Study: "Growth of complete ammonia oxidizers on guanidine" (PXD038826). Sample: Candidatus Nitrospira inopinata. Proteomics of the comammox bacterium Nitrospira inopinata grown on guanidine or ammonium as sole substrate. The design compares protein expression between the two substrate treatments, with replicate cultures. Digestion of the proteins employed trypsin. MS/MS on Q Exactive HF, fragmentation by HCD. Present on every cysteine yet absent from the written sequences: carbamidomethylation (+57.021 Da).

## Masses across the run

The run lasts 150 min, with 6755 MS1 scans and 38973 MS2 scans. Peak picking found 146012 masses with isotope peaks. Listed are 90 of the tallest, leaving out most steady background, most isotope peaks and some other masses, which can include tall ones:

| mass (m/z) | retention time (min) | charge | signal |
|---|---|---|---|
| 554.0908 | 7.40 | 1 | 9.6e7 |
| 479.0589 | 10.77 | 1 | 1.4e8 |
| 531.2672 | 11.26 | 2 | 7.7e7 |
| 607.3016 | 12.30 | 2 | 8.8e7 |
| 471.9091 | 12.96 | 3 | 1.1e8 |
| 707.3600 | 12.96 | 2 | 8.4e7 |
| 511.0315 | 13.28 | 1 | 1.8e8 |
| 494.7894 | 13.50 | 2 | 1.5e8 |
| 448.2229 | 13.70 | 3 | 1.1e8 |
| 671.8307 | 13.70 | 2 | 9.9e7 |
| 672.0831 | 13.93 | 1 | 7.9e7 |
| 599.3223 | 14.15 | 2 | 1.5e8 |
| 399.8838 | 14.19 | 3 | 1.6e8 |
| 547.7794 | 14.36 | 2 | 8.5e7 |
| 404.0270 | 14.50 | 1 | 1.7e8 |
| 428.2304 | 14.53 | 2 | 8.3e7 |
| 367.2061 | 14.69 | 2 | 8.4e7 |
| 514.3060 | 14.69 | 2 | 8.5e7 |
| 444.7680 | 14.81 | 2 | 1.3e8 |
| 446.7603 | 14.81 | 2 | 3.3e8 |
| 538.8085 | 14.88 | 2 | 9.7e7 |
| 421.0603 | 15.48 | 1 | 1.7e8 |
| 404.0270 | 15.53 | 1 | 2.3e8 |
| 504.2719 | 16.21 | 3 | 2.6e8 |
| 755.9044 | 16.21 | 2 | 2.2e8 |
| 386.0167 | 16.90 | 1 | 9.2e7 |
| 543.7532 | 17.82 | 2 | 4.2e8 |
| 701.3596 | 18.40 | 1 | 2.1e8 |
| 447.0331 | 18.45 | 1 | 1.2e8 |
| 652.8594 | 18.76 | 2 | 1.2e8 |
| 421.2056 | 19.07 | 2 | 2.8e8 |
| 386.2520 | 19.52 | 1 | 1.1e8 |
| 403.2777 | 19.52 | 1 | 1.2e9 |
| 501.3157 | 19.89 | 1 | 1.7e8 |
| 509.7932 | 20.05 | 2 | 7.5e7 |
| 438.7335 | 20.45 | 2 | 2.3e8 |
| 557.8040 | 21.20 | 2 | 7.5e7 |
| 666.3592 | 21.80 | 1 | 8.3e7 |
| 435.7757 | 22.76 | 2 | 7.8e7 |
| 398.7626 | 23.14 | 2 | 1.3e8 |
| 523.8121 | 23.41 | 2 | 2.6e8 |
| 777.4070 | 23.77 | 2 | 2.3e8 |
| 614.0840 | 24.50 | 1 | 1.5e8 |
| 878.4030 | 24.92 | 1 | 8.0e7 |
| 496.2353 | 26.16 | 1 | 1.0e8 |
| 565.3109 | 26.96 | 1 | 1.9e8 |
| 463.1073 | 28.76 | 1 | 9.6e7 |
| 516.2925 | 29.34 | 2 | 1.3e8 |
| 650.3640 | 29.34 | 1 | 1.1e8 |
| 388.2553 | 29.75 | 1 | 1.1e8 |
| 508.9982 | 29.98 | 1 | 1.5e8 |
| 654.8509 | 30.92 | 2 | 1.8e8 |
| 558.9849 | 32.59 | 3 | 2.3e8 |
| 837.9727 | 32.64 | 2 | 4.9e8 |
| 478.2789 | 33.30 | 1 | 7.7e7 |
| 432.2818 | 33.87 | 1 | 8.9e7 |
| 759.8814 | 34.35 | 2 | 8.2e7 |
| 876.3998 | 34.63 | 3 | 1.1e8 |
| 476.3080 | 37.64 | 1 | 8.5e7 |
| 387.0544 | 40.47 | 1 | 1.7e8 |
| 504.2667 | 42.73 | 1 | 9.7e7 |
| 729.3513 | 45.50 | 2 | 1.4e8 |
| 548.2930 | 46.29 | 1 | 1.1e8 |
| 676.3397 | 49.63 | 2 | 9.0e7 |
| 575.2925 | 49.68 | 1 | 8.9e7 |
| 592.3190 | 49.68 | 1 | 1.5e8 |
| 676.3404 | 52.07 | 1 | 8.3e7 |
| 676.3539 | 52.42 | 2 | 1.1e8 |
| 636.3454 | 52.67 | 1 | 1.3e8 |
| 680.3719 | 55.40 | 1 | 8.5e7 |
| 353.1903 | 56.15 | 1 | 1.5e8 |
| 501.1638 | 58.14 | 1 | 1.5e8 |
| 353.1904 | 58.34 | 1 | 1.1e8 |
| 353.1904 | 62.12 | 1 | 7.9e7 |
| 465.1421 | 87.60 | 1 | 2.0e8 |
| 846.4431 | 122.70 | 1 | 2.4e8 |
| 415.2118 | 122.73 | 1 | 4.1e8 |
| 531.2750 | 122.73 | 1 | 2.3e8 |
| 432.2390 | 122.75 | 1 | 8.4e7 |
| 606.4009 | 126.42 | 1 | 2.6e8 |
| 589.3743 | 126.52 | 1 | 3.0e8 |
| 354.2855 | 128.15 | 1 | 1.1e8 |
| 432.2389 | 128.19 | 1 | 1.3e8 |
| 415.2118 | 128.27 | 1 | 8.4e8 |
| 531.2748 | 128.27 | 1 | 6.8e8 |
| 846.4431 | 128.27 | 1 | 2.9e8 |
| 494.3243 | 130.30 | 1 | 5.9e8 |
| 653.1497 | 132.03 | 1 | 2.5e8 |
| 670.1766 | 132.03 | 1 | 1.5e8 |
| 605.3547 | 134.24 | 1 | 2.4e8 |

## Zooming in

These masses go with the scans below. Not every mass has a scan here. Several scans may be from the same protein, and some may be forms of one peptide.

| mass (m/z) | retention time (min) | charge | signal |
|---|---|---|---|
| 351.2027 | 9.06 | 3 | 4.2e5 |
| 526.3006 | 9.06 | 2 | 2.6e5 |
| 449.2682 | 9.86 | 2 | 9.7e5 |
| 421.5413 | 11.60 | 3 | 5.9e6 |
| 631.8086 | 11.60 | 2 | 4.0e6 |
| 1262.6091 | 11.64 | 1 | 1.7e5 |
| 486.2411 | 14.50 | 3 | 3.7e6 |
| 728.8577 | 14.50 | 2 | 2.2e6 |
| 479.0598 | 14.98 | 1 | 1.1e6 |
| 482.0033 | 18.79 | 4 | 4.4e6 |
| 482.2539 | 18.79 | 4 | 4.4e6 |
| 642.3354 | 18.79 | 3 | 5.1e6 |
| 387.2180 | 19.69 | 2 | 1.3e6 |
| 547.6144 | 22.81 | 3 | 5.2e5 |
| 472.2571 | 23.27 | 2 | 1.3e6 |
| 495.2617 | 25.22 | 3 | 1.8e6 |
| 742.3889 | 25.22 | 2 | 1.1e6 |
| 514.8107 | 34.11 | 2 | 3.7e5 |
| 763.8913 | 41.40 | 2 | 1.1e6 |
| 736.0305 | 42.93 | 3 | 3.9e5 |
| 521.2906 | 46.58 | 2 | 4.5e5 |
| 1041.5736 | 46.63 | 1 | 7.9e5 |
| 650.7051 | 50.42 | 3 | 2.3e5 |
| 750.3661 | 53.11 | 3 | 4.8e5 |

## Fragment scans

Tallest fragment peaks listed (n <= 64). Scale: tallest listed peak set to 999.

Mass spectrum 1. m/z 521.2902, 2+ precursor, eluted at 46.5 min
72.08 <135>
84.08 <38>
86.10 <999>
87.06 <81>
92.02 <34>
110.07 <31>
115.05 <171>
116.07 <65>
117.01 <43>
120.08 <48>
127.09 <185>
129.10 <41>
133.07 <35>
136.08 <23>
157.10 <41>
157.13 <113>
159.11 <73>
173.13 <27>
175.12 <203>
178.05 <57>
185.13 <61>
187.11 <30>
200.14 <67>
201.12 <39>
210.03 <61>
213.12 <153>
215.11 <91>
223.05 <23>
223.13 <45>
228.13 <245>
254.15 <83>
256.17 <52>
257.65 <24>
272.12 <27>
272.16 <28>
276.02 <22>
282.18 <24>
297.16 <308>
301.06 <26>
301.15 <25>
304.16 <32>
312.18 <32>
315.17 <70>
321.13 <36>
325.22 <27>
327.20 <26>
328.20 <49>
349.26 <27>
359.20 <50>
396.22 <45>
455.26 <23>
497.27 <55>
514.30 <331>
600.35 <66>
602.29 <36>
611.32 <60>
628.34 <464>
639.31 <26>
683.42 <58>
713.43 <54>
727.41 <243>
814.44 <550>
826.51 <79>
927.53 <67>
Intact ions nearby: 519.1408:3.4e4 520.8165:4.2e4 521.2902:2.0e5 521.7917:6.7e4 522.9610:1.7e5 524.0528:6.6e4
Ions assigned: y_1 175.12; y_2 304.16; y_4 514.30; y_4++ 257.65; y_5 628.34; y_6 727.41; y_7 814.44; y_8 927.53; b_1 115.05; b_2 228.13; b_3 315.17; y_4-NH3 497.27; y_5-NH3 611.32; y_8-H2O++ 455.26; b_3-H2O 297.16; b_4-H2O 396.22; a_1 87.06; a_2 200.14; int(SV-CO) 159.11; int(LS-CO) 173.13; int(SV) 187.11; int(LS) 201.12; int(SVN) 301.15; immonium V 72.08; immonium L/I 86.10
Shortlist:
1. [+43.0058]-ALSVNPLER, 0.85
From: Nmd3 N-terminal domain-containing protein (NITINOP_2749, A0A0S4KWF8, Candidatus Nitrospira)

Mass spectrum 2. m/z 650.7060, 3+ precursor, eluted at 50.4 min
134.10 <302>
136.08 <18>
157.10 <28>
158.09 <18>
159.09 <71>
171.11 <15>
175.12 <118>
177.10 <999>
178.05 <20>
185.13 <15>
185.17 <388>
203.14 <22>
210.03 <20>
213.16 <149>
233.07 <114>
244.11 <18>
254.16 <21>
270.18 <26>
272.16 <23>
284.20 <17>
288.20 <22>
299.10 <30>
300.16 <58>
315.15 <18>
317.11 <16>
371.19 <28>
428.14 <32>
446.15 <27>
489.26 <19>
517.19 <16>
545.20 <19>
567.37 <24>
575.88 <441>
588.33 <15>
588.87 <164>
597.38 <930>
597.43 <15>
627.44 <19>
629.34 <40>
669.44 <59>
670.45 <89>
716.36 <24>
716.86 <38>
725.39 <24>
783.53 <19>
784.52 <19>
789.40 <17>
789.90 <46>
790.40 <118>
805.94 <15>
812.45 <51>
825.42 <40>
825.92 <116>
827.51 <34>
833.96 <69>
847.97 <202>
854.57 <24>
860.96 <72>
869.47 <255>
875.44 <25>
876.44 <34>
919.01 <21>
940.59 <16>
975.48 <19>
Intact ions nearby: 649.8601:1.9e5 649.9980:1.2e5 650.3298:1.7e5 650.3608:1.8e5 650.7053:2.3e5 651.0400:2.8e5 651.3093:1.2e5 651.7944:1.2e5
Ions assigned: y_1 175.12; y_2 288.20; y_7 827.51; y_8 940.59; y_10++ 597.38; y_14++ 833.96; y_15++ 869.47; y_16++ 919.01; b_2 213.16; b_3 284.20; y_1-NH3 158.09; y_10-NH3++ 588.87; y_15-NH3++ 860.96; a_2 185.17; int(VA) 171.11; int(GW) 244.11; int(PR) 254.16; int(AGW) 315.15; immonium W 159.09
Shortlist:
1. LVAGWDDPRLPTLK[+43.0058]GLR, 0.80
From: Glutamine--tRNA ligase (glnS, A0A0S4KQM0, Candidatus Nitrospira), if the peptide is right

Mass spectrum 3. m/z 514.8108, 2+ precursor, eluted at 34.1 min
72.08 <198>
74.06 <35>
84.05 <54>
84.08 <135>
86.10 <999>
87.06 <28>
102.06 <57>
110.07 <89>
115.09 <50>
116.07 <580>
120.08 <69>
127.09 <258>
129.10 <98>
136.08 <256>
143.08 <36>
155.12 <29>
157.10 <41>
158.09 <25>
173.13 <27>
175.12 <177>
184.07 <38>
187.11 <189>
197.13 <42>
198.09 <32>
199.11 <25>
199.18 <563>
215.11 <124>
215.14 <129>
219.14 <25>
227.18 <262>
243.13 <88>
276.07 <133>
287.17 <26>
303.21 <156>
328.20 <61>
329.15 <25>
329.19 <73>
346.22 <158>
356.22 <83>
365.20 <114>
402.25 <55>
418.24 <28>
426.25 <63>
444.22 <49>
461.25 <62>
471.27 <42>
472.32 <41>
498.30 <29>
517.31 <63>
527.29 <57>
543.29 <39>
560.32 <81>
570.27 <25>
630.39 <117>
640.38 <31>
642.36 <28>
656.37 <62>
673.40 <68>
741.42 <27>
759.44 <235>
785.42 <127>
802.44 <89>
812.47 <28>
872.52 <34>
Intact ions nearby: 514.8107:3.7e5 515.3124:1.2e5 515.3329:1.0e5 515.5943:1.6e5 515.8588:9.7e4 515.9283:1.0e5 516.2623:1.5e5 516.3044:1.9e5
Ions assigned: y_1 175.12; y_2 346.22; y_3 461.25; y_4 560.32; y_5 673.40; y_6 802.44; b_2 227.18; b_3 356.22; y_1-NH3 158.09; y_2-NH3 329.19; y_3-NH3 444.22; y_4-NH3 543.29; y_5-NH3 656.37; y_5-H2O++ 328.20; y_6-NH3 785.42; a_2 199.18; int(LE-CO) 215.14; int(LE) 243.13; immonium V 72.08; immonium E-H2O 84.05; immonium L/I 86.10; immonium E 102.06
Shortlist:
1. LLELVDK[+43.0058]R, 0.90
From: Glutamine--tRNA ligase (glnS, A0A0S4KQM0, Candidatus Nitrospira)

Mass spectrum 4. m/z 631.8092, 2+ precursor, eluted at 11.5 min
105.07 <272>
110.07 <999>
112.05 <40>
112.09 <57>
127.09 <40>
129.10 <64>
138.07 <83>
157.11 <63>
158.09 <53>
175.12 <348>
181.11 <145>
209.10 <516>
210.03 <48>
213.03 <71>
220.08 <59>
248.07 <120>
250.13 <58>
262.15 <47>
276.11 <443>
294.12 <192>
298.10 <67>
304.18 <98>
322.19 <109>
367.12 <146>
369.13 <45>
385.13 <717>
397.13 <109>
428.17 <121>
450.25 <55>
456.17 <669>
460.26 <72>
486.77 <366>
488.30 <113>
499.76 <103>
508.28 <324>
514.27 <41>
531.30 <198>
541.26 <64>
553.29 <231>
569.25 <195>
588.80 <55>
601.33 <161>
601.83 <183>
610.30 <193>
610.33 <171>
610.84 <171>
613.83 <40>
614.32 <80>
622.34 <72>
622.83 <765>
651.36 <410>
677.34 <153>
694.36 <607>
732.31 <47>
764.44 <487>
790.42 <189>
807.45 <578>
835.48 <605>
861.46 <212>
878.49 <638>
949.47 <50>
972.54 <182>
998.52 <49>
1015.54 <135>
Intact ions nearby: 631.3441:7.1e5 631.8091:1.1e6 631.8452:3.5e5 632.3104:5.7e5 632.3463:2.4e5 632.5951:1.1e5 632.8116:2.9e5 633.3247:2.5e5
Ions assigned: y_1 175.12; y_3 460.26; y_4 531.30; y_5 694.36; y_6 807.45; y_7 878.49; y_8 1015.54; y_8++ 508.28; b_2 248.07; b_3 385.13; b_4 456.17; b_5 569.25; b_6 732.31; y_1-H2O 157.11; y_1-NH3 158.09; y_4-NH3 514.27; y_5-NH3 677.34; y_6-NH3 790.42; y_7-NH3 861.46; y_8-NH3 998.52; y_8-NH3++ 499.76; b_3-H2O 367.12; a_2 220.08; a_4 428.17; a_5 541.26; int(HA-CO) 181.11; int(HA) 209.10; int(CH) 298.10; int(HAI) 322.19; int(CHA) 369.13; immonium H 110.07; immonium R-NH3 112.09
Shortlist:
1. SCHAIYANK[+43.0058]R, 0.75
From: Nmd3 N-terminal domain-containing protein (NITINOP_2749, A0A0S4KWF8, Candidatus Nitrospira), if the peptide is right

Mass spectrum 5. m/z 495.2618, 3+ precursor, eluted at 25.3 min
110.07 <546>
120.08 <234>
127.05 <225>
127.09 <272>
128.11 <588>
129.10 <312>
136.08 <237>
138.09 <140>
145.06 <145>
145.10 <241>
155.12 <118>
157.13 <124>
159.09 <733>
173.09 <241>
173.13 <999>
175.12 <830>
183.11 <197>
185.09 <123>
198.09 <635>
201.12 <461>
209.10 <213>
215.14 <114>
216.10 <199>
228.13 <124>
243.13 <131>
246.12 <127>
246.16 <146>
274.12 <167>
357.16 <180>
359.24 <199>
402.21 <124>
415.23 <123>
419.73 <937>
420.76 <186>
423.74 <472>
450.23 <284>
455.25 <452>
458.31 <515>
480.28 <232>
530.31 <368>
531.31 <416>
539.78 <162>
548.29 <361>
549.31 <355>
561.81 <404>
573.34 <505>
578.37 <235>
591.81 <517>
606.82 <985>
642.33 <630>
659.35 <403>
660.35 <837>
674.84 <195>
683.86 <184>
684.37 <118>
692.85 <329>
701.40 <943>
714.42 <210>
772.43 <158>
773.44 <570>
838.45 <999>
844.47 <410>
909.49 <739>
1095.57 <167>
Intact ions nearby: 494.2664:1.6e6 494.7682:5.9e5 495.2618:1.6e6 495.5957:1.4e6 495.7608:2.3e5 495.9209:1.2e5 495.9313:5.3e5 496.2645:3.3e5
Ions assigned: y_1 175.12; y_2 246.16; y_3 359.24; y_4 458.31; y_5 573.34; y_6 701.40; y_7 838.45; y_7++ 419.73; y_8 909.49; y_8++ 455.25; y_9 1095.57; y_9++ 548.29; y_10++ 591.81; y_11++ 642.33; y_12++ 692.85; b_2 201.12; y_6-NH3 684.37; y_9-NH3++ 539.78; b_2-H2O 183.11; a_2 173.13; int(AH) 209.10; int(SW-CO) 246.12; int(SW) 274.12; immonium H 110.07; immonium W 159.09
Shortlist:
1. VTTSWAHQDVLAR, 0.99
From: Nmd3 N-terminal domain-containing protein (NITINOP_2749, A0A0S4KWF8, Candidatus Nitrospira)

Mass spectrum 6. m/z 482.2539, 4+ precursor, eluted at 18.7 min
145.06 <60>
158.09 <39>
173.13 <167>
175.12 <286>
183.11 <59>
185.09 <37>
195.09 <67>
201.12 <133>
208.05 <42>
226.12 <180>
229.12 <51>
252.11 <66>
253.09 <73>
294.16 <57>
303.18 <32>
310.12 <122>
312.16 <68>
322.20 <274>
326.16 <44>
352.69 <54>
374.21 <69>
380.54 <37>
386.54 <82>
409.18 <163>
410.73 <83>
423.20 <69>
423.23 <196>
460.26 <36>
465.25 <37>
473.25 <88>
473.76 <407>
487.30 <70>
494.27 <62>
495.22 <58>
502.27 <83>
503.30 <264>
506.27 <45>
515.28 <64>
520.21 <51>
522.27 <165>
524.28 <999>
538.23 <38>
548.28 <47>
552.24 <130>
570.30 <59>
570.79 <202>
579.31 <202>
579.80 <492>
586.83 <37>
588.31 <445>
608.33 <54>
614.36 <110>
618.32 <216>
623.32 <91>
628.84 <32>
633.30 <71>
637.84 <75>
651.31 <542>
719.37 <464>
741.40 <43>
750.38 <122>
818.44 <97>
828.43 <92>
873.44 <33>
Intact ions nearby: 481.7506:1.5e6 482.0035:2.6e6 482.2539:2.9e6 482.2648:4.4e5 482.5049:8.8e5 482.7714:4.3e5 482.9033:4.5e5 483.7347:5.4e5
Ions assigned: y_1 175.12; y_2 303.18; y_3 374.21; y_4 487.30; y_5++ 322.20; y_7++ 423.23; y_8++ 473.76; y_9++ 524.28; y_10++ 588.31; y_11++ 637.84; y_13+++ 506.27; b_3 294.16; b_4 409.18; b_5 522.27; b_6 651.31; b_6++ 326.16; b_7 750.38; y_1-NH3 158.09; y_6-NH3 741.40; y_7-NH3 828.43; y_8-NH3++ 465.25; y_9-H2O++ 515.28; y_10-H2O++ 579.31; y_10-NH3++ 579.80; y_11-H2O++ 628.84; b_6-H2O 633.30; a_5 494.27; a_6 623.32; int(GH) 195.09; int(DL-CO) 201.12; int(DL) 229.12; int(HD) 253.09; int(GHD) 310.12; int(GHDL) 423.20; int(HDLE) 495.22
Shortlist:
1. VGHDLEVQTTSDRLAQR with an M+1 precursor, 0.99
From: Nmd3 N-terminal domain-containing protein (NITINOP_2749, A0A0S4KWF8, Candidatus Nitrospira)

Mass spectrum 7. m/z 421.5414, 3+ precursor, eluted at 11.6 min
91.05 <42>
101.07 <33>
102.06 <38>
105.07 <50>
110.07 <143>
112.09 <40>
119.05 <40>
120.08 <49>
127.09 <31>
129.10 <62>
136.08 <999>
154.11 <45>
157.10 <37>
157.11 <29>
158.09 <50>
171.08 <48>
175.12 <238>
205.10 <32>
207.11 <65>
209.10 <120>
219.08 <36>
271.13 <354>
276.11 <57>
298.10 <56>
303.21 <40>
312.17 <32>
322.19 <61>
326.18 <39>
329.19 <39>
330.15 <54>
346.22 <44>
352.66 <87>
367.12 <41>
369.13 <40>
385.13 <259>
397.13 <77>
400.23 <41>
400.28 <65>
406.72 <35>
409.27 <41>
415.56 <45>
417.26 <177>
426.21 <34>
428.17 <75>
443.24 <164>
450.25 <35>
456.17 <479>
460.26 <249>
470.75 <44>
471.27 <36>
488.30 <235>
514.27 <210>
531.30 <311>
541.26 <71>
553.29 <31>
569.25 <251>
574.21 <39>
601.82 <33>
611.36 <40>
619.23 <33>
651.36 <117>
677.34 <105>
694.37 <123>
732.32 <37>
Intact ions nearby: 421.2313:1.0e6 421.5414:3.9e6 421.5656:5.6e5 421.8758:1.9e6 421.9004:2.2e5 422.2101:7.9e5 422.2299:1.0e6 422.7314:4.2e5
Ions assigned: y_1 175.12; y_2 346.22; y_3 460.26; y_4 531.30; y_5 694.37; b_3 385.13; b_4 456.17; b_5 569.25; b_6 732.32; y_1-H2O 157.11; y_1-NH3 158.09; y_2-NH3 329.19; y_3-NH3 443.24; y_4-NH3 514.27; y_5-NH3 677.34; b_3-H2O 367.12; a_4 428.17; a_5 541.26; int(HA) 209.10; int(CH) 298.10; int(HAI) 322.19; int(CHA) 369.13; immonium H 110.07; immonium R-NH3 112.09; immonium Y 136.08
Shortlist:
1. SCHAIYANK[+43.0058]R, 0.90
From: Nmd3 N-terminal domain-containing protein (NITINOP_2749, A0A0S4KWF8, Candidatus Nitrospira)

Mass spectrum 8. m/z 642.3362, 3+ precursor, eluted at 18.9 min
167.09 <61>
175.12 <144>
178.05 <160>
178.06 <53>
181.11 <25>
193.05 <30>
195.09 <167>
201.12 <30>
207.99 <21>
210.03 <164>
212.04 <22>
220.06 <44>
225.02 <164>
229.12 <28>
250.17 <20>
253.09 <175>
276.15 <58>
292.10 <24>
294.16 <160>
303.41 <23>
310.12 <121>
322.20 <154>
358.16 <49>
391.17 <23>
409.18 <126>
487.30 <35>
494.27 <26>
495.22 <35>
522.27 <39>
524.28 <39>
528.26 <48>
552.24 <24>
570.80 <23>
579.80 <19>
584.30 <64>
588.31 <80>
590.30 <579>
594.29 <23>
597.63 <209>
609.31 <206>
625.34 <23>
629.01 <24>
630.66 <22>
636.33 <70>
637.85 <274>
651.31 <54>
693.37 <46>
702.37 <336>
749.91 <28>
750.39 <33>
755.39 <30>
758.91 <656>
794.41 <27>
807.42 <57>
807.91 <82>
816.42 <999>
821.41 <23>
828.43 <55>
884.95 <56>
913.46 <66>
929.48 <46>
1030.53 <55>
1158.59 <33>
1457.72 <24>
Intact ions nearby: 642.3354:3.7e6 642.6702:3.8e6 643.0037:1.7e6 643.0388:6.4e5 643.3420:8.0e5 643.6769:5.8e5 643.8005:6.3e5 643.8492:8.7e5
Ions assigned: y_1 175.12; y_4 487.30; y_5++ 322.20; y_9++ 524.28; y_10++ 588.31; y_11++ 637.85; y_12++ 702.37; y_13++ 758.91; y_14++ 816.42; y_15++ 884.95; y_15+++ 590.30; y_16++ 913.46; y_16+++ 609.31; b_3 294.16; b_4 409.18; b_5 522.27; b_6 651.31; b_7 750.39; y_7-NH3 828.43; y_8-NH3 929.48; y_9-NH3 1030.53; y_10-NH3 1158.59; y_10-NH3++ 579.80; y_12-H2O++ 693.37; y_13-H2O++ 749.91; y_14-H2O++ 807.42; y_14-NH3++ 807.91; b_3-H2O 276.15; b_4-H2O 391.17; a_5 494.27; p-H2O+++ 636.33; int(GH-CO) 167.09; int(GH) 195.09; int(DL-CO) 201.12; int(DL) 229.12; int(HD) 253.09; int(GHD) 310.12; int(DLE) 358.16; int(HDLE) 495.22
Shortlist:
1. VGHDLEVQTTSDRLAQR, 0.99
From: Nmd3 N-terminal domain-containing protein (NITINOP_2749, A0A0S4KWF8, Candidatus Nitrospira)

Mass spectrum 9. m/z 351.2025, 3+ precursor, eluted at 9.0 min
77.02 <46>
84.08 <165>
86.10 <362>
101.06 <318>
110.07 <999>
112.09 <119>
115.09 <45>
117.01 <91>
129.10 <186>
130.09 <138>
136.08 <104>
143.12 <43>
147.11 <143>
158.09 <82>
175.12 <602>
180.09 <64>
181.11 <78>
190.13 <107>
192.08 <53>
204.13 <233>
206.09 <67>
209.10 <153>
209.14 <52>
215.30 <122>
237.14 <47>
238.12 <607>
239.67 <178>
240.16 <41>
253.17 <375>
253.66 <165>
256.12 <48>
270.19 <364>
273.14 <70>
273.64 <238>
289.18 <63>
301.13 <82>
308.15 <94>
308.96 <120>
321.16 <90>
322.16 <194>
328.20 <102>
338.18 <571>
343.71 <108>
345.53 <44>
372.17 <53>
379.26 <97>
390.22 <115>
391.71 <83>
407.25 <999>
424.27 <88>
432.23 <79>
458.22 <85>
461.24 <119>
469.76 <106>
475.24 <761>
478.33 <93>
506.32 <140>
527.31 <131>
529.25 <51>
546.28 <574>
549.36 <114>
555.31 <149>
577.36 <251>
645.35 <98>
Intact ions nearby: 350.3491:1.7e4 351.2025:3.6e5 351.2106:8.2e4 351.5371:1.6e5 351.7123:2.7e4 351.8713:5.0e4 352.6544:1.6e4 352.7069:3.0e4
Ions assigned: y_1 175.12; y_2 338.18; y_3 475.24; y_3++ 238.12; y_4 546.28; y_4++ 273.64; y_5 645.35; y_6++ 391.71; y_7++ 469.76; b_2 270.19; b_3 407.25; b_3++ 204.13; b_4 506.32; b_4++ 253.66; b_5 577.36; b_5++ 289.18; y_1-NH3 158.09; y_2-NH3 321.16; y_3-NH3 458.22; y_4-NH3 529.25; y_7-NH3++ 461.24; b_2-NH3 253.17; b_3-NH3 390.22; a_3 379.26; a_4 478.33; a_5 549.36; p-NH3+++ 345.53; int(AH-CO) 181.11; int(AH) 209.10; int(HV-CO) 209.14; int(HV) 237.14; int(HY-CO) 273.14; int(HY) 301.13; int(AHY) 372.17; immonium L/I 86.10; immonium H 110.07; immonium R-NH3 112.09; immonium Y 136.08
Shortlist:
1. IRHVAHYR, 0.99
From: Glutamine--tRNA ligase (glnS, A0A0S4KQM0, Candidatus Nitrospira)

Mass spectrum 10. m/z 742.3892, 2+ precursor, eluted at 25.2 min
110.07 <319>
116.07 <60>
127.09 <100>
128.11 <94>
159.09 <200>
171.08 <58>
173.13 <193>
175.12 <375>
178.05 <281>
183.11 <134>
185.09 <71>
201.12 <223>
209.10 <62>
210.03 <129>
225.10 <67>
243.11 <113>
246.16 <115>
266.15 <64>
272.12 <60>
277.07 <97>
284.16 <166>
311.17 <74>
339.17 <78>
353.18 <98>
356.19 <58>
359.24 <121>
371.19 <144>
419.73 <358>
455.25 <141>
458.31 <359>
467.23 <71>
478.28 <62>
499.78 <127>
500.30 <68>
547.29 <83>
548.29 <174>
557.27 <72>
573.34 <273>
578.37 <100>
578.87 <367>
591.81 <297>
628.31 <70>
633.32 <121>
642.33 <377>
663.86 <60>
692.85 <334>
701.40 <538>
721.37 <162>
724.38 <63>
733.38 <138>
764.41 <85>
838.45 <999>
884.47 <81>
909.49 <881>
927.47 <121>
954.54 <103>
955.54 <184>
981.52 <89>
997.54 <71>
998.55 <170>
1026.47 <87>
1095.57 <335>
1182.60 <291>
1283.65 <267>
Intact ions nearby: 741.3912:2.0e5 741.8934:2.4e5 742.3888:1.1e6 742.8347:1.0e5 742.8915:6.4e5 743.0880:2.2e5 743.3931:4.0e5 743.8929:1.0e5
Same neutral mass as scan 5, in a different charge state and at about the same time. The peaks in common include that scan's y_7++, y_8, y_8++, y_9, y_9++, y_10++, y_11++ and y_12++.
Ions assigned: y_1 175.12; y_2 246.16; y_3 359.24; y_4 458.31; y_5 573.34; y_6 701.40; y_7 838.45; y_7++ 419.73; y_8 909.49; y_8++ 455.25; y_9 1095.57; y_9++ 548.29; y_10 1182.60; y_10++ 591.81; y_11 1283.65; y_11++ 642.33; y_12++ 692.85; b_2 201.12; b_9 1026.47; y_11-H2O++ 633.32; b_2-H2O 183.11; b_3-H2O 284.16; b_4-H2O 371.19; b_5-H2O 557.27; b_6-H2O 628.31; a_2 173.13; p-H2O++ 733.38; int(AH) 209.10; immonium H 110.07; immonium W 159.09
Shortlist:
1. VTTSWAHQDVLAR, 0.99
From: Nmd3 N-terminal domain-containing protein (NITINOP_2749, A0A0S4KWF8, Candidatus Nitrospira)

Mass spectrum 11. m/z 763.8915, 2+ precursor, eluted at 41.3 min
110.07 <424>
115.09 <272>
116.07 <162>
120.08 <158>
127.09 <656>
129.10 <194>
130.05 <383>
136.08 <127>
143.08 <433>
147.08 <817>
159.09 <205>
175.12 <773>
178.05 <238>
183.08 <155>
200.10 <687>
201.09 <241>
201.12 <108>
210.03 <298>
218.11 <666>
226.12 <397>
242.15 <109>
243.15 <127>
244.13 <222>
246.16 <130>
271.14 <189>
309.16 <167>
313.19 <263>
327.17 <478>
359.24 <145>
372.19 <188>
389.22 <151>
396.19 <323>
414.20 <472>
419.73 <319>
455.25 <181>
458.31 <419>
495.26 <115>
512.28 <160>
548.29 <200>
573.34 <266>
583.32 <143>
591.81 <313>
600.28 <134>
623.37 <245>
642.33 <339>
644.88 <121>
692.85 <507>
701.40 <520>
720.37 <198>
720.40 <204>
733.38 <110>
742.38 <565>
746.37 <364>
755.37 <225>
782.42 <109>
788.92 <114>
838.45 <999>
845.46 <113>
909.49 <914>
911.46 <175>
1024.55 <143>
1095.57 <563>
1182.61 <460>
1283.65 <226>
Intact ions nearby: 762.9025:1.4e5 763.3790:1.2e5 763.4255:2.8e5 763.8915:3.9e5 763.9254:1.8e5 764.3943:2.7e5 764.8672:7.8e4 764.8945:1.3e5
Compared with scan 10, this peptide measures about 43.00 Da heavier. Shared peaks include that scan's y_8++, y_9, y_9++, y_10, y_10++, y_11, y_11++ and y_12++. Shifted by that mass: scan 10's b_2 to 244.13.
Ions assigned: y_1 175.12; y_2 246.16; y_3 359.24; y_4 458.31; y_5 573.34; y_6 701.40; y_7 838.45; y_7++ 419.73; y_8 909.49; y_8++ 455.25; y_9 1095.57; y_9++ 548.29; y_10 1182.61; y_10++ 591.81; y_11 1283.65; y_11++ 642.33; y_12++ 692.85; b_1 143.08; b_2 244.13; b_2-H2O 226.12; b_3-H2O 327.17; b_4-H2O 414.20; b_5-H2O 600.28; a_1 115.09; p-NH3++ 755.37; immonium H 110.07; immonium W 159.09
Shortlist:
1. [+43.0058]-VTTSWAHQDVLAR, 0.90
From: Nmd3 N-terminal domain-containing protein (NITINOP_2749, A0A0S4KWF8, Candidatus Nitrospira)

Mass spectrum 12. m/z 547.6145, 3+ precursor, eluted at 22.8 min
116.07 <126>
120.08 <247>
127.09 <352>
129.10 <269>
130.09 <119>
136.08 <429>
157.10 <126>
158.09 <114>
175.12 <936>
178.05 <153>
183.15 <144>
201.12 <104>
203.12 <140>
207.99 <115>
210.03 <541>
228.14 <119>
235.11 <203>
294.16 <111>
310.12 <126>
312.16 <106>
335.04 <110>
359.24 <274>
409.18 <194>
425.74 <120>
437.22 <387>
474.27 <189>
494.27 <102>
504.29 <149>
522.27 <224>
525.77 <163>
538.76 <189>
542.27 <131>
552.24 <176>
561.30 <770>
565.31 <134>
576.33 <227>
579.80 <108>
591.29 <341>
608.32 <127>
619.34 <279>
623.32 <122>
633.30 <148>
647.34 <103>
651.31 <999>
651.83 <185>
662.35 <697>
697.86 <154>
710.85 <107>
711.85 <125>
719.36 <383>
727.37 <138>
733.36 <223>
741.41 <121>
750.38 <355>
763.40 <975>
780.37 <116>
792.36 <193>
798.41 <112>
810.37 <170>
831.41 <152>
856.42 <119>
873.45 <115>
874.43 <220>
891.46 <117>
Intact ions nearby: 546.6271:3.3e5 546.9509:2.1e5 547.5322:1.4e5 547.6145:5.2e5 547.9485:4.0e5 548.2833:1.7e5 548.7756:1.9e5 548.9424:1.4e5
Relative to scan 8, the neutral mass is about 284.17 Da lighter. Shared peaks include that scan's b_3, b_4, b_5, b_6 and b_7.
Ions assigned: y_3 359.24; y_4 474.27; y_5 561.30; y_6 662.35; y_7 763.40; y_8 891.46; b_2 157.10; b_3 294.16; b_4 409.18; b_5 522.27; b_6 651.31; b_7 750.38; y_8-H2O 873.45; y_8-NH3 874.43; y_11-NH3++ 608.32; b_6-H2O 633.30; b_13-H2O++ 710.85; a_2 129.10; a_5 494.27; a_6 623.32; int(VQ) 228.14; int(GHD) 310.12
Shortlist:
1. VGHDLEVQTTSDRLA, 0.99
From: Nmd3 N-terminal domain-containing protein (NITINOP_2749, A0A0S4KWF8, Candidatus Nitrospira)

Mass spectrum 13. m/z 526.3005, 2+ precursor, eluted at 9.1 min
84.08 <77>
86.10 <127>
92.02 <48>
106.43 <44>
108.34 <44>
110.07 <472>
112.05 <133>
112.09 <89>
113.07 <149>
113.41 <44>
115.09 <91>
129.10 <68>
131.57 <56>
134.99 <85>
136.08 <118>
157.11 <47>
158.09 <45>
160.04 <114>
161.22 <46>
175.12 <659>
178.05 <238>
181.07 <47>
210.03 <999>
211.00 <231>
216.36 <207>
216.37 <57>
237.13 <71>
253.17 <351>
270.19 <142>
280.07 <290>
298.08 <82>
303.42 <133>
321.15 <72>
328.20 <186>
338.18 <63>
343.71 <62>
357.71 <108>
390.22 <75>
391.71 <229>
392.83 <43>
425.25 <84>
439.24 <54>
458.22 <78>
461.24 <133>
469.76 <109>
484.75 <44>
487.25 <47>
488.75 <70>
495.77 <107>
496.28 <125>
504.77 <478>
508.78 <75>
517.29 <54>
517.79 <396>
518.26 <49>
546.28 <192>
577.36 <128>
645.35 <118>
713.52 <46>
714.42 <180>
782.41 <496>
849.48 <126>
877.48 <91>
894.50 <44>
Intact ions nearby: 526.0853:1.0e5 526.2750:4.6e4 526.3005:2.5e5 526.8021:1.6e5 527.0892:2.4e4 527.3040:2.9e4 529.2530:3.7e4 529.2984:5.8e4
Same neutral mass as scan 9, in a different charge state and at about the same time. Recurring here: that scan's b_2, b_5, y_1, y_2, y_4, y_5, y_6++ and y_7++.
Ions assigned: y_1 175.12; y_2 338.18; y_4 546.28; y_5 645.35; y_6 782.41; y_6++ 391.71; y_7++ 469.76; b_2 270.19; b_5 577.36; b_6 714.42; b_6++ 357.71; b_7 877.48; b_7++ 439.24; y_1-H2O 157.11; y_1-NH3 158.09; y_2-NH3 321.15; y_3-NH3 458.22; y_7-NH3++ 461.24; b_2-NH3 253.17; b_3-NH3 390.22; p-H2O++ 517.29; p-NH3++ 517.79; int(HV) 237.13; immonium L/I 86.10; immonium H 110.07; immonium R-NH3 112.09; immonium Y 136.08
Shortlist:
1. IRHVAHYR, 0.99
From: Glutamine--tRNA ligase (glnS, A0A0S4KQM0, Candidatus Nitrospira)

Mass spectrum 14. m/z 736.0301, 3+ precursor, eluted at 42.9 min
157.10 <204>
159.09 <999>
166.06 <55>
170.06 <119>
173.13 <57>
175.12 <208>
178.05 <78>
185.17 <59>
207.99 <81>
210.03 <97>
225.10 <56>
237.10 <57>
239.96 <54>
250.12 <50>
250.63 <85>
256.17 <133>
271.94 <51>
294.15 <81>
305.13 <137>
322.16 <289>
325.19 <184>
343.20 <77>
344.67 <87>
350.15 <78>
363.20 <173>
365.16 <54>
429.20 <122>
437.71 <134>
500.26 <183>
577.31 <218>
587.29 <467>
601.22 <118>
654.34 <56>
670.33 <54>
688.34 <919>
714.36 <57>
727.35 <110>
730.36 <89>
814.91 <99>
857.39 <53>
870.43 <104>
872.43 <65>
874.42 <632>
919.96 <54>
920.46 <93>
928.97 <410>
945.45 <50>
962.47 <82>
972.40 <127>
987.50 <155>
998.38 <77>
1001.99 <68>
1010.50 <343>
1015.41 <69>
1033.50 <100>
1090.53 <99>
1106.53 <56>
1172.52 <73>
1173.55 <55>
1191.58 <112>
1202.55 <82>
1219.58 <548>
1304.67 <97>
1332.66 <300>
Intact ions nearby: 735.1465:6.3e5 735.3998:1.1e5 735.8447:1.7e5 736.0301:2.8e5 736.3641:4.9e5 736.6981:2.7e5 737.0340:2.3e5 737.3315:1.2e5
Ions assigned: y_1 175.12; y_3 363.20; y_4 500.26; y_4++ 250.63; y_5 587.29; y_5++ 294.15; y_6 688.34; y_6++ 344.67; y_7 874.42; y_7++ 437.71; y_8 987.50; y_14++ 814.91; y_15++ 872.43; y_16++ 928.97; y_17++ 1010.50; b_2 350.15; b_7 962.47; b_8 1033.50; b_9 1090.53; b_10 1219.58; b_11 1332.66; y_6-H2O 670.33; y_7-NH3 857.39; y_7-NH3++ 429.20; y_16-H2O++ 919.96; y_16-NH3++ 920.46; y_17-NH3++ 1001.99; b_7-NH3 945.45; b_10-NH3 1202.55; a_2 322.16; a_10 1191.58; a_11 1304.67; p-NH3+++ 730.36; int(SH) 225.10; immonium W 159.09
Shortlist:
1. WYLDRVEAGELWTSHSTR, 0.99
From: Nmd3 N-terminal domain-containing protein (NITINOP_2749, A0A0S4KWF8, Candidatus Nitrospira)

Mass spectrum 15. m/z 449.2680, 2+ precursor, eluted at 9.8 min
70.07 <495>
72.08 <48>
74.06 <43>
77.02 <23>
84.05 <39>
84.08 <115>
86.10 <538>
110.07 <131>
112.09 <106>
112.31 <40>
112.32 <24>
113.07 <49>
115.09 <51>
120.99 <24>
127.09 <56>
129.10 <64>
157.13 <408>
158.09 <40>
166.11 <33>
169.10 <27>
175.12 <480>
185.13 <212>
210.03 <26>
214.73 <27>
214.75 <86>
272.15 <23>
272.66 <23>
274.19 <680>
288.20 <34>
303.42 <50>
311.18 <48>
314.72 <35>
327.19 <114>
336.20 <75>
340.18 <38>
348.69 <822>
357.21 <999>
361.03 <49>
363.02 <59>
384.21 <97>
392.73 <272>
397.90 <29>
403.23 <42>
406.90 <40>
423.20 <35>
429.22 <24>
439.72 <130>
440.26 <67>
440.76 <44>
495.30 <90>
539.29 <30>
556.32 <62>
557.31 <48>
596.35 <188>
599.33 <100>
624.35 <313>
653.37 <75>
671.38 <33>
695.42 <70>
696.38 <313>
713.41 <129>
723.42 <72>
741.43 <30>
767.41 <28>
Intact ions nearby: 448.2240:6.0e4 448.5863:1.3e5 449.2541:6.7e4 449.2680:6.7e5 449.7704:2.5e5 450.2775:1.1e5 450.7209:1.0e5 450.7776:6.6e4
Ions assigned: y_1 175.12; y_2 274.19; y_3 403.23; y_6 713.41; y_6++ 357.21; y_7++ 392.73; b_2 185.13; b_5 495.30; b_6 624.35; b_7 723.42; y_1-NH3 158.09; y_5-NH3 599.33; y_6-NH3 696.38; y_6-NH3++ 348.69; y_7-NH3 767.41; y_7-NH3++ 384.21; a_2 157.13; a_6 596.35; a_7 695.42; p-H2O++ 440.26; p-NH3++ 440.76; int(AP) 169.10; int(PGR) 311.18; int(PGREV) 539.29; immonium P 70.07; immonium V 72.08; immonium E-H2O 84.05; immonium L/I 86.10; immonium R-NH3 112.09
Shortlist:
1. LAPGREVR, 0.95
From: Glutamine--tRNA ligase (glnS, A0A0S4KQM0, Candidatus Nitrospira)

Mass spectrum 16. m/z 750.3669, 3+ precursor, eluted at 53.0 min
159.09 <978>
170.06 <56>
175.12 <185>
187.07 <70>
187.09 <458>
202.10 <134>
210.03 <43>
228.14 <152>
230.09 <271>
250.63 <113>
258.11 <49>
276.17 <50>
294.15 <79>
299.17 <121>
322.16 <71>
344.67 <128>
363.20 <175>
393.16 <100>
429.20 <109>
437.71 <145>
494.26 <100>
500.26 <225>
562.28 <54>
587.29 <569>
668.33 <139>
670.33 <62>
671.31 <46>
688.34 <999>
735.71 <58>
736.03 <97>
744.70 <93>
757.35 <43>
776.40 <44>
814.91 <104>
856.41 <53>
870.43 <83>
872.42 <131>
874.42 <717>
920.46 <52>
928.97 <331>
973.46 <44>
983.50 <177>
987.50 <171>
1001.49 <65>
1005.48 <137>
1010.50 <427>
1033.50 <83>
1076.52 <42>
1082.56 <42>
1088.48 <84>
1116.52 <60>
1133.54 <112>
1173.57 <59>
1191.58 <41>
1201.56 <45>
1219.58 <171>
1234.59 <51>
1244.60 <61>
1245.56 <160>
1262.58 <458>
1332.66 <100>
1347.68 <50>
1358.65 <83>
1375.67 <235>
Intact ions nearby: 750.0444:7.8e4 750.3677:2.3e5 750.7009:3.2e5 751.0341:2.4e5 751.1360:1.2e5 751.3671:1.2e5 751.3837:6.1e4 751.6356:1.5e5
Compared with scan 14, the neutral mass is about 43.01 Da heavier. Shared peaks include that scan's y_6++, y_7, y_7++, y_8, y_14++, y_15++, y_16++ and y_17++. Moved by the same mass: scan 14's b_2 to 393.16, b_7 to 1005.48, b_8 to 1076.52, b_9 to 1133.54, b_10 to 1262.58.
Ions assigned: y_1 175.12; y_2 276.17; y_3 363.20; y_4 500.26; y_4++ 250.63; y_5 587.29; y_5++ 294.15; y_6 688.34; y_6++ 344.67; y_7 874.42; y_7++ 437.71; y_8 987.50; y_8++ 494.26; y_10 1173.57; y_11 1244.60; y_14++ 814.91; y_15++ 872.42; y_16++ 928.97; y_17++ 1010.50; b_1 230.09; b_2 393.16; b_7 1005.48; b_8 1076.52; b_9 1133.54; b_10 1262.58; b_11 1375.67; y_6-H2O 670.33; y_6-NH3 671.31; y_7-H2O 856.41; y_7-NH3++ 429.20; y_16-NH3++ 920.46; y_17-H2O++ 1001.49; b_10-NH3 1245.56; b_11-NH3 1358.65; a_1 202.10; a_10 1234.59; a_11 1347.68; p-NH3+++ 744.70; int(GE) 187.07; int(EAG) 258.11; immonium W 159.09
Shortlist:
1. [+43.0058]-WYLDRVEAGELWTSHSTR, 0.85
From: Nmd3 N-terminal domain-containing protein (NITINOP_2749, A0A0S4KWF8, Candidatus Nitrospira)

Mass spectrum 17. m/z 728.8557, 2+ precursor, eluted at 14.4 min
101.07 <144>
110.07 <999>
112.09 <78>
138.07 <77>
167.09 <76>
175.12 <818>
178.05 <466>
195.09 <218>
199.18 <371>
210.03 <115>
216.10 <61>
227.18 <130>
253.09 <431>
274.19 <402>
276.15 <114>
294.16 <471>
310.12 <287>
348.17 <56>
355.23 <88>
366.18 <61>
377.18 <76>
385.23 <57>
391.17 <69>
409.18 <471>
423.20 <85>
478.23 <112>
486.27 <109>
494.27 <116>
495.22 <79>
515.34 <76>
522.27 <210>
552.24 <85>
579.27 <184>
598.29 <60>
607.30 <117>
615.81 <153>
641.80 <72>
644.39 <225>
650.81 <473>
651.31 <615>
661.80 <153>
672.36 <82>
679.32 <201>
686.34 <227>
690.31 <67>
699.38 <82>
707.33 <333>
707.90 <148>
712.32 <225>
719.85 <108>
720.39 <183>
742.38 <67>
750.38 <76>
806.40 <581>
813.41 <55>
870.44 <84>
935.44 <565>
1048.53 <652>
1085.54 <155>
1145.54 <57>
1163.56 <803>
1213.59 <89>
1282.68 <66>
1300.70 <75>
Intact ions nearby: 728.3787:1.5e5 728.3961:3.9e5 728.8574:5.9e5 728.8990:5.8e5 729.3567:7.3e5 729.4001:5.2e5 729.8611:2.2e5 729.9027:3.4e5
Against scan 12, this peptide measures about 184.12 Da lighter. The peaks in common include scan 12's b_3, b_4, b_5, b_6 and b_7. Shifted by that mass: that scan's y_3 to 175.12 (y_1 here), y_5 to 377.18 (y_3 here), y_6 to 478.23 (y_4 here), y_7 to 579.27 (y_5 here), y_8 to 707.33 (y_6 here).
Ions assigned: y_1 175.12; y_3 377.18; y_4 478.23; y_5 579.27; y_6 707.33; y_7 806.40; y_8 935.44; y_9 1048.53; y_10 1163.56; y_11++ 650.81; y_12++ 679.32; b_3 294.16; b_4 409.18; b_5 522.27; b_6 651.31; b_7 750.38; b_12++ 641.80; y_6-NH3 690.31; y_10-H2O 1145.54; b_3-H2O 276.15; b_4-H2O 391.17; a_5 494.27; p-H2O++ 719.85; int(GH-CO) 167.09; int(GH) 195.09; int(HD) 253.09; int(GHD) 310.12; int(HDL) 366.18; int(GHDL) 423.20; int(HDLE) 495.22; immonium Q 101.07; immonium H 110.07; immonium R-NH3 112.09
Shortlist:
1. VGHDLEVQTTSDR, 0.99
From: Nmd3 N-terminal domain-containing protein (NITINOP_2749, A0A0S4KWF8, Candidatus Nitrospira)

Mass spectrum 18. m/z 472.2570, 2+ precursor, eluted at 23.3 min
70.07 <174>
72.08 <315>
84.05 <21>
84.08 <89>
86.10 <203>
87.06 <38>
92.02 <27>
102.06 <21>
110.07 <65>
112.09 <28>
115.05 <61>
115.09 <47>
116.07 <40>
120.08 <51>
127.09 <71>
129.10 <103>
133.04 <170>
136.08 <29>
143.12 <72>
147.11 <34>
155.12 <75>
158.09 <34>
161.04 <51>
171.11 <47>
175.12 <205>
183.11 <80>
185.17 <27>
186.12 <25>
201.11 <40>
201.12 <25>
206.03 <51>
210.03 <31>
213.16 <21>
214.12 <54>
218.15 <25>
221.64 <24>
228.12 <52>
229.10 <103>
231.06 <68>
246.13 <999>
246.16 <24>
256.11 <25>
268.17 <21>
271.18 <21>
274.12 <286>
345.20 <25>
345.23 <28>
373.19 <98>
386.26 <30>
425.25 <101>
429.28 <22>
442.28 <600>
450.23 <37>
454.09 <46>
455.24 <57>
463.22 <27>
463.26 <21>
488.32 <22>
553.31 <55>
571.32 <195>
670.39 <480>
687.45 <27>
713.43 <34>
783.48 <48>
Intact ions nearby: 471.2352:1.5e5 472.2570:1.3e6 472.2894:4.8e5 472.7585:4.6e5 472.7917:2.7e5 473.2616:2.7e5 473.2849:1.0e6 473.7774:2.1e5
Ions assigned: y_1 175.12; y_3 345.23; y_4 442.28; y_4++ 221.64; y_5 571.32; y_6 670.39; y_7 783.48; b_2 274.12; b_3 373.19; y_1-NH3 158.09; y_2-NH3 271.18; y_4-NH3 425.25; y_5-H2O 553.31; b_2-H2O 256.11; a_1 133.04; a_2 246.13; a_3 345.20; p-H2O++ 463.26; int(GL-CO) 143.12; int(GL) 171.11; int(LV-CO) 185.17; int(LV) 213.16; int(PGL) 268.17; immonium P 70.07; immonium V 72.08; immonium E-H2O 84.05; immonium L/I 86.10; immonium E 102.06; immonium R-NH3 112.09
Shortlist:
1. CLVEPGLR, 0.99
From: Glutamine--tRNA ligase (glnS, A0A0S4KQM0, Candidatus Nitrospira)

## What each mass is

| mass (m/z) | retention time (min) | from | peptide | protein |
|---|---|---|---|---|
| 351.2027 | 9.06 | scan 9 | IRHVAHYR | glnS |
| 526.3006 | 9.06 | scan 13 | IRHVAHYR | glnS |
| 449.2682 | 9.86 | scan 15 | LAPGREVR | glnS |
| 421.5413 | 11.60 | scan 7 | SCHAIYANK[+43.0058]R | Nmd3 N-terminal domain-containing protein (A0A0S4KWF8) |
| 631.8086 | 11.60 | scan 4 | SCHAIYANK[+43.0058]R (uncertain) | Nmd3 N-terminal domain-containing protein (A0A0S4KWF8), if the peptide is right |
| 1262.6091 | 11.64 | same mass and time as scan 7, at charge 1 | SCHAIYANK[+43.0058]R | Nmd3 N-terminal domain-containing protein (A0A0S4KWF8) |
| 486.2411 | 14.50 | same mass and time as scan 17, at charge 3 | VGHDLEVQTTSDR | Nmd3 N-terminal domain-containing protein (A0A0S4KWF8) |
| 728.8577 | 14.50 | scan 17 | VGHDLEVQTTSDR | Nmd3 N-terminal domain-containing protein (A0A0S4KWF8) |
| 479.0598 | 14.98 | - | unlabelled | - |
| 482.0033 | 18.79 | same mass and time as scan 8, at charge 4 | VGHDLEVQTTSDRLAQR | Nmd3 N-terminal domain-containing protein (A0A0S4KWF8) |
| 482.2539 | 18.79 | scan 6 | VGHDLEVQTTSDRLAQR with an M+1 precursor | Nmd3 N-terminal domain-containing protein (A0A0S4KWF8) |
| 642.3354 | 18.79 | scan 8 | VGHDLEVQTTSDRLAQR | Nmd3 N-terminal domain-containing protein (A0A0S4KWF8) |
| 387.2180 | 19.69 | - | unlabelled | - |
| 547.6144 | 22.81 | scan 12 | VGHDLEVQTTSDRLA | Nmd3 N-terminal domain-containing protein (A0A0S4KWF8) |
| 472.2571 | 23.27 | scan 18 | CLVEPGLR | glnS |
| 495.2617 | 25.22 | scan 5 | VTTSWAHQDVLAR | Nmd3 N-terminal domain-containing protein (A0A0S4KWF8) |
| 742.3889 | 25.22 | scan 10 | VTTSWAHQDVLAR | Nmd3 N-terminal domain-containing protein (A0A0S4KWF8) |
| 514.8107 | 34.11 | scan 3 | LLELVDK[+43.0058]R | glnS |
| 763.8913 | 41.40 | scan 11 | [+43.0058]-VTTSWAHQDVLAR | Nmd3 N-terminal domain-containing protein (A0A0S4KWF8) |
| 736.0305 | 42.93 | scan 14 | WYLDRVEAGELWTSHSTR | Nmd3 N-terminal domain-containing protein (A0A0S4KWF8) |
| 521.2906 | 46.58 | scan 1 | [+43.0058]-ALSVNPLER | Nmd3 N-terminal domain-containing protein (A0A0S4KWF8) |
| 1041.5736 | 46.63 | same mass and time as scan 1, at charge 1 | [+43.0058]-ALSVNPLER | Nmd3 N-terminal domain-containing protein (A0A0S4KWF8) |
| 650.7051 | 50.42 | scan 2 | LVAGWDDPRLPTLK[+43.0058]GLR (uncertain) | glnS, if the peptide is right |
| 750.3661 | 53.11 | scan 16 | [+43.0058]-WYLDRVEAGELWTSHSTR | Nmd3 N-terminal domain-containing protein (A0A0S4KWF8) |

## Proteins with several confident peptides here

- Scans 1, 5, 6, 7, 8, 10, 11, 12, 14, 16 and 17: 7 peptides of Nmd3 N-terminal domain-containing protein (NITINOP_2749, A0A0S4KWF8, Candidatus Nitrospira). These scans cover residues 38-65, 109-117, 124-140 and 153-165 of its 181 residues. Scan 4 may belong here too.
- Scans 3, 9, 13, 15 and 18: 4 peptides of Glutamine--tRNA ligase (glnS, A0A0S4KQM0, Candidatus Nitrospira). These scans cover residues 197-204, 277-284, 408-415 and 510-517 of its 566 residues. Scan 2 may belong here too.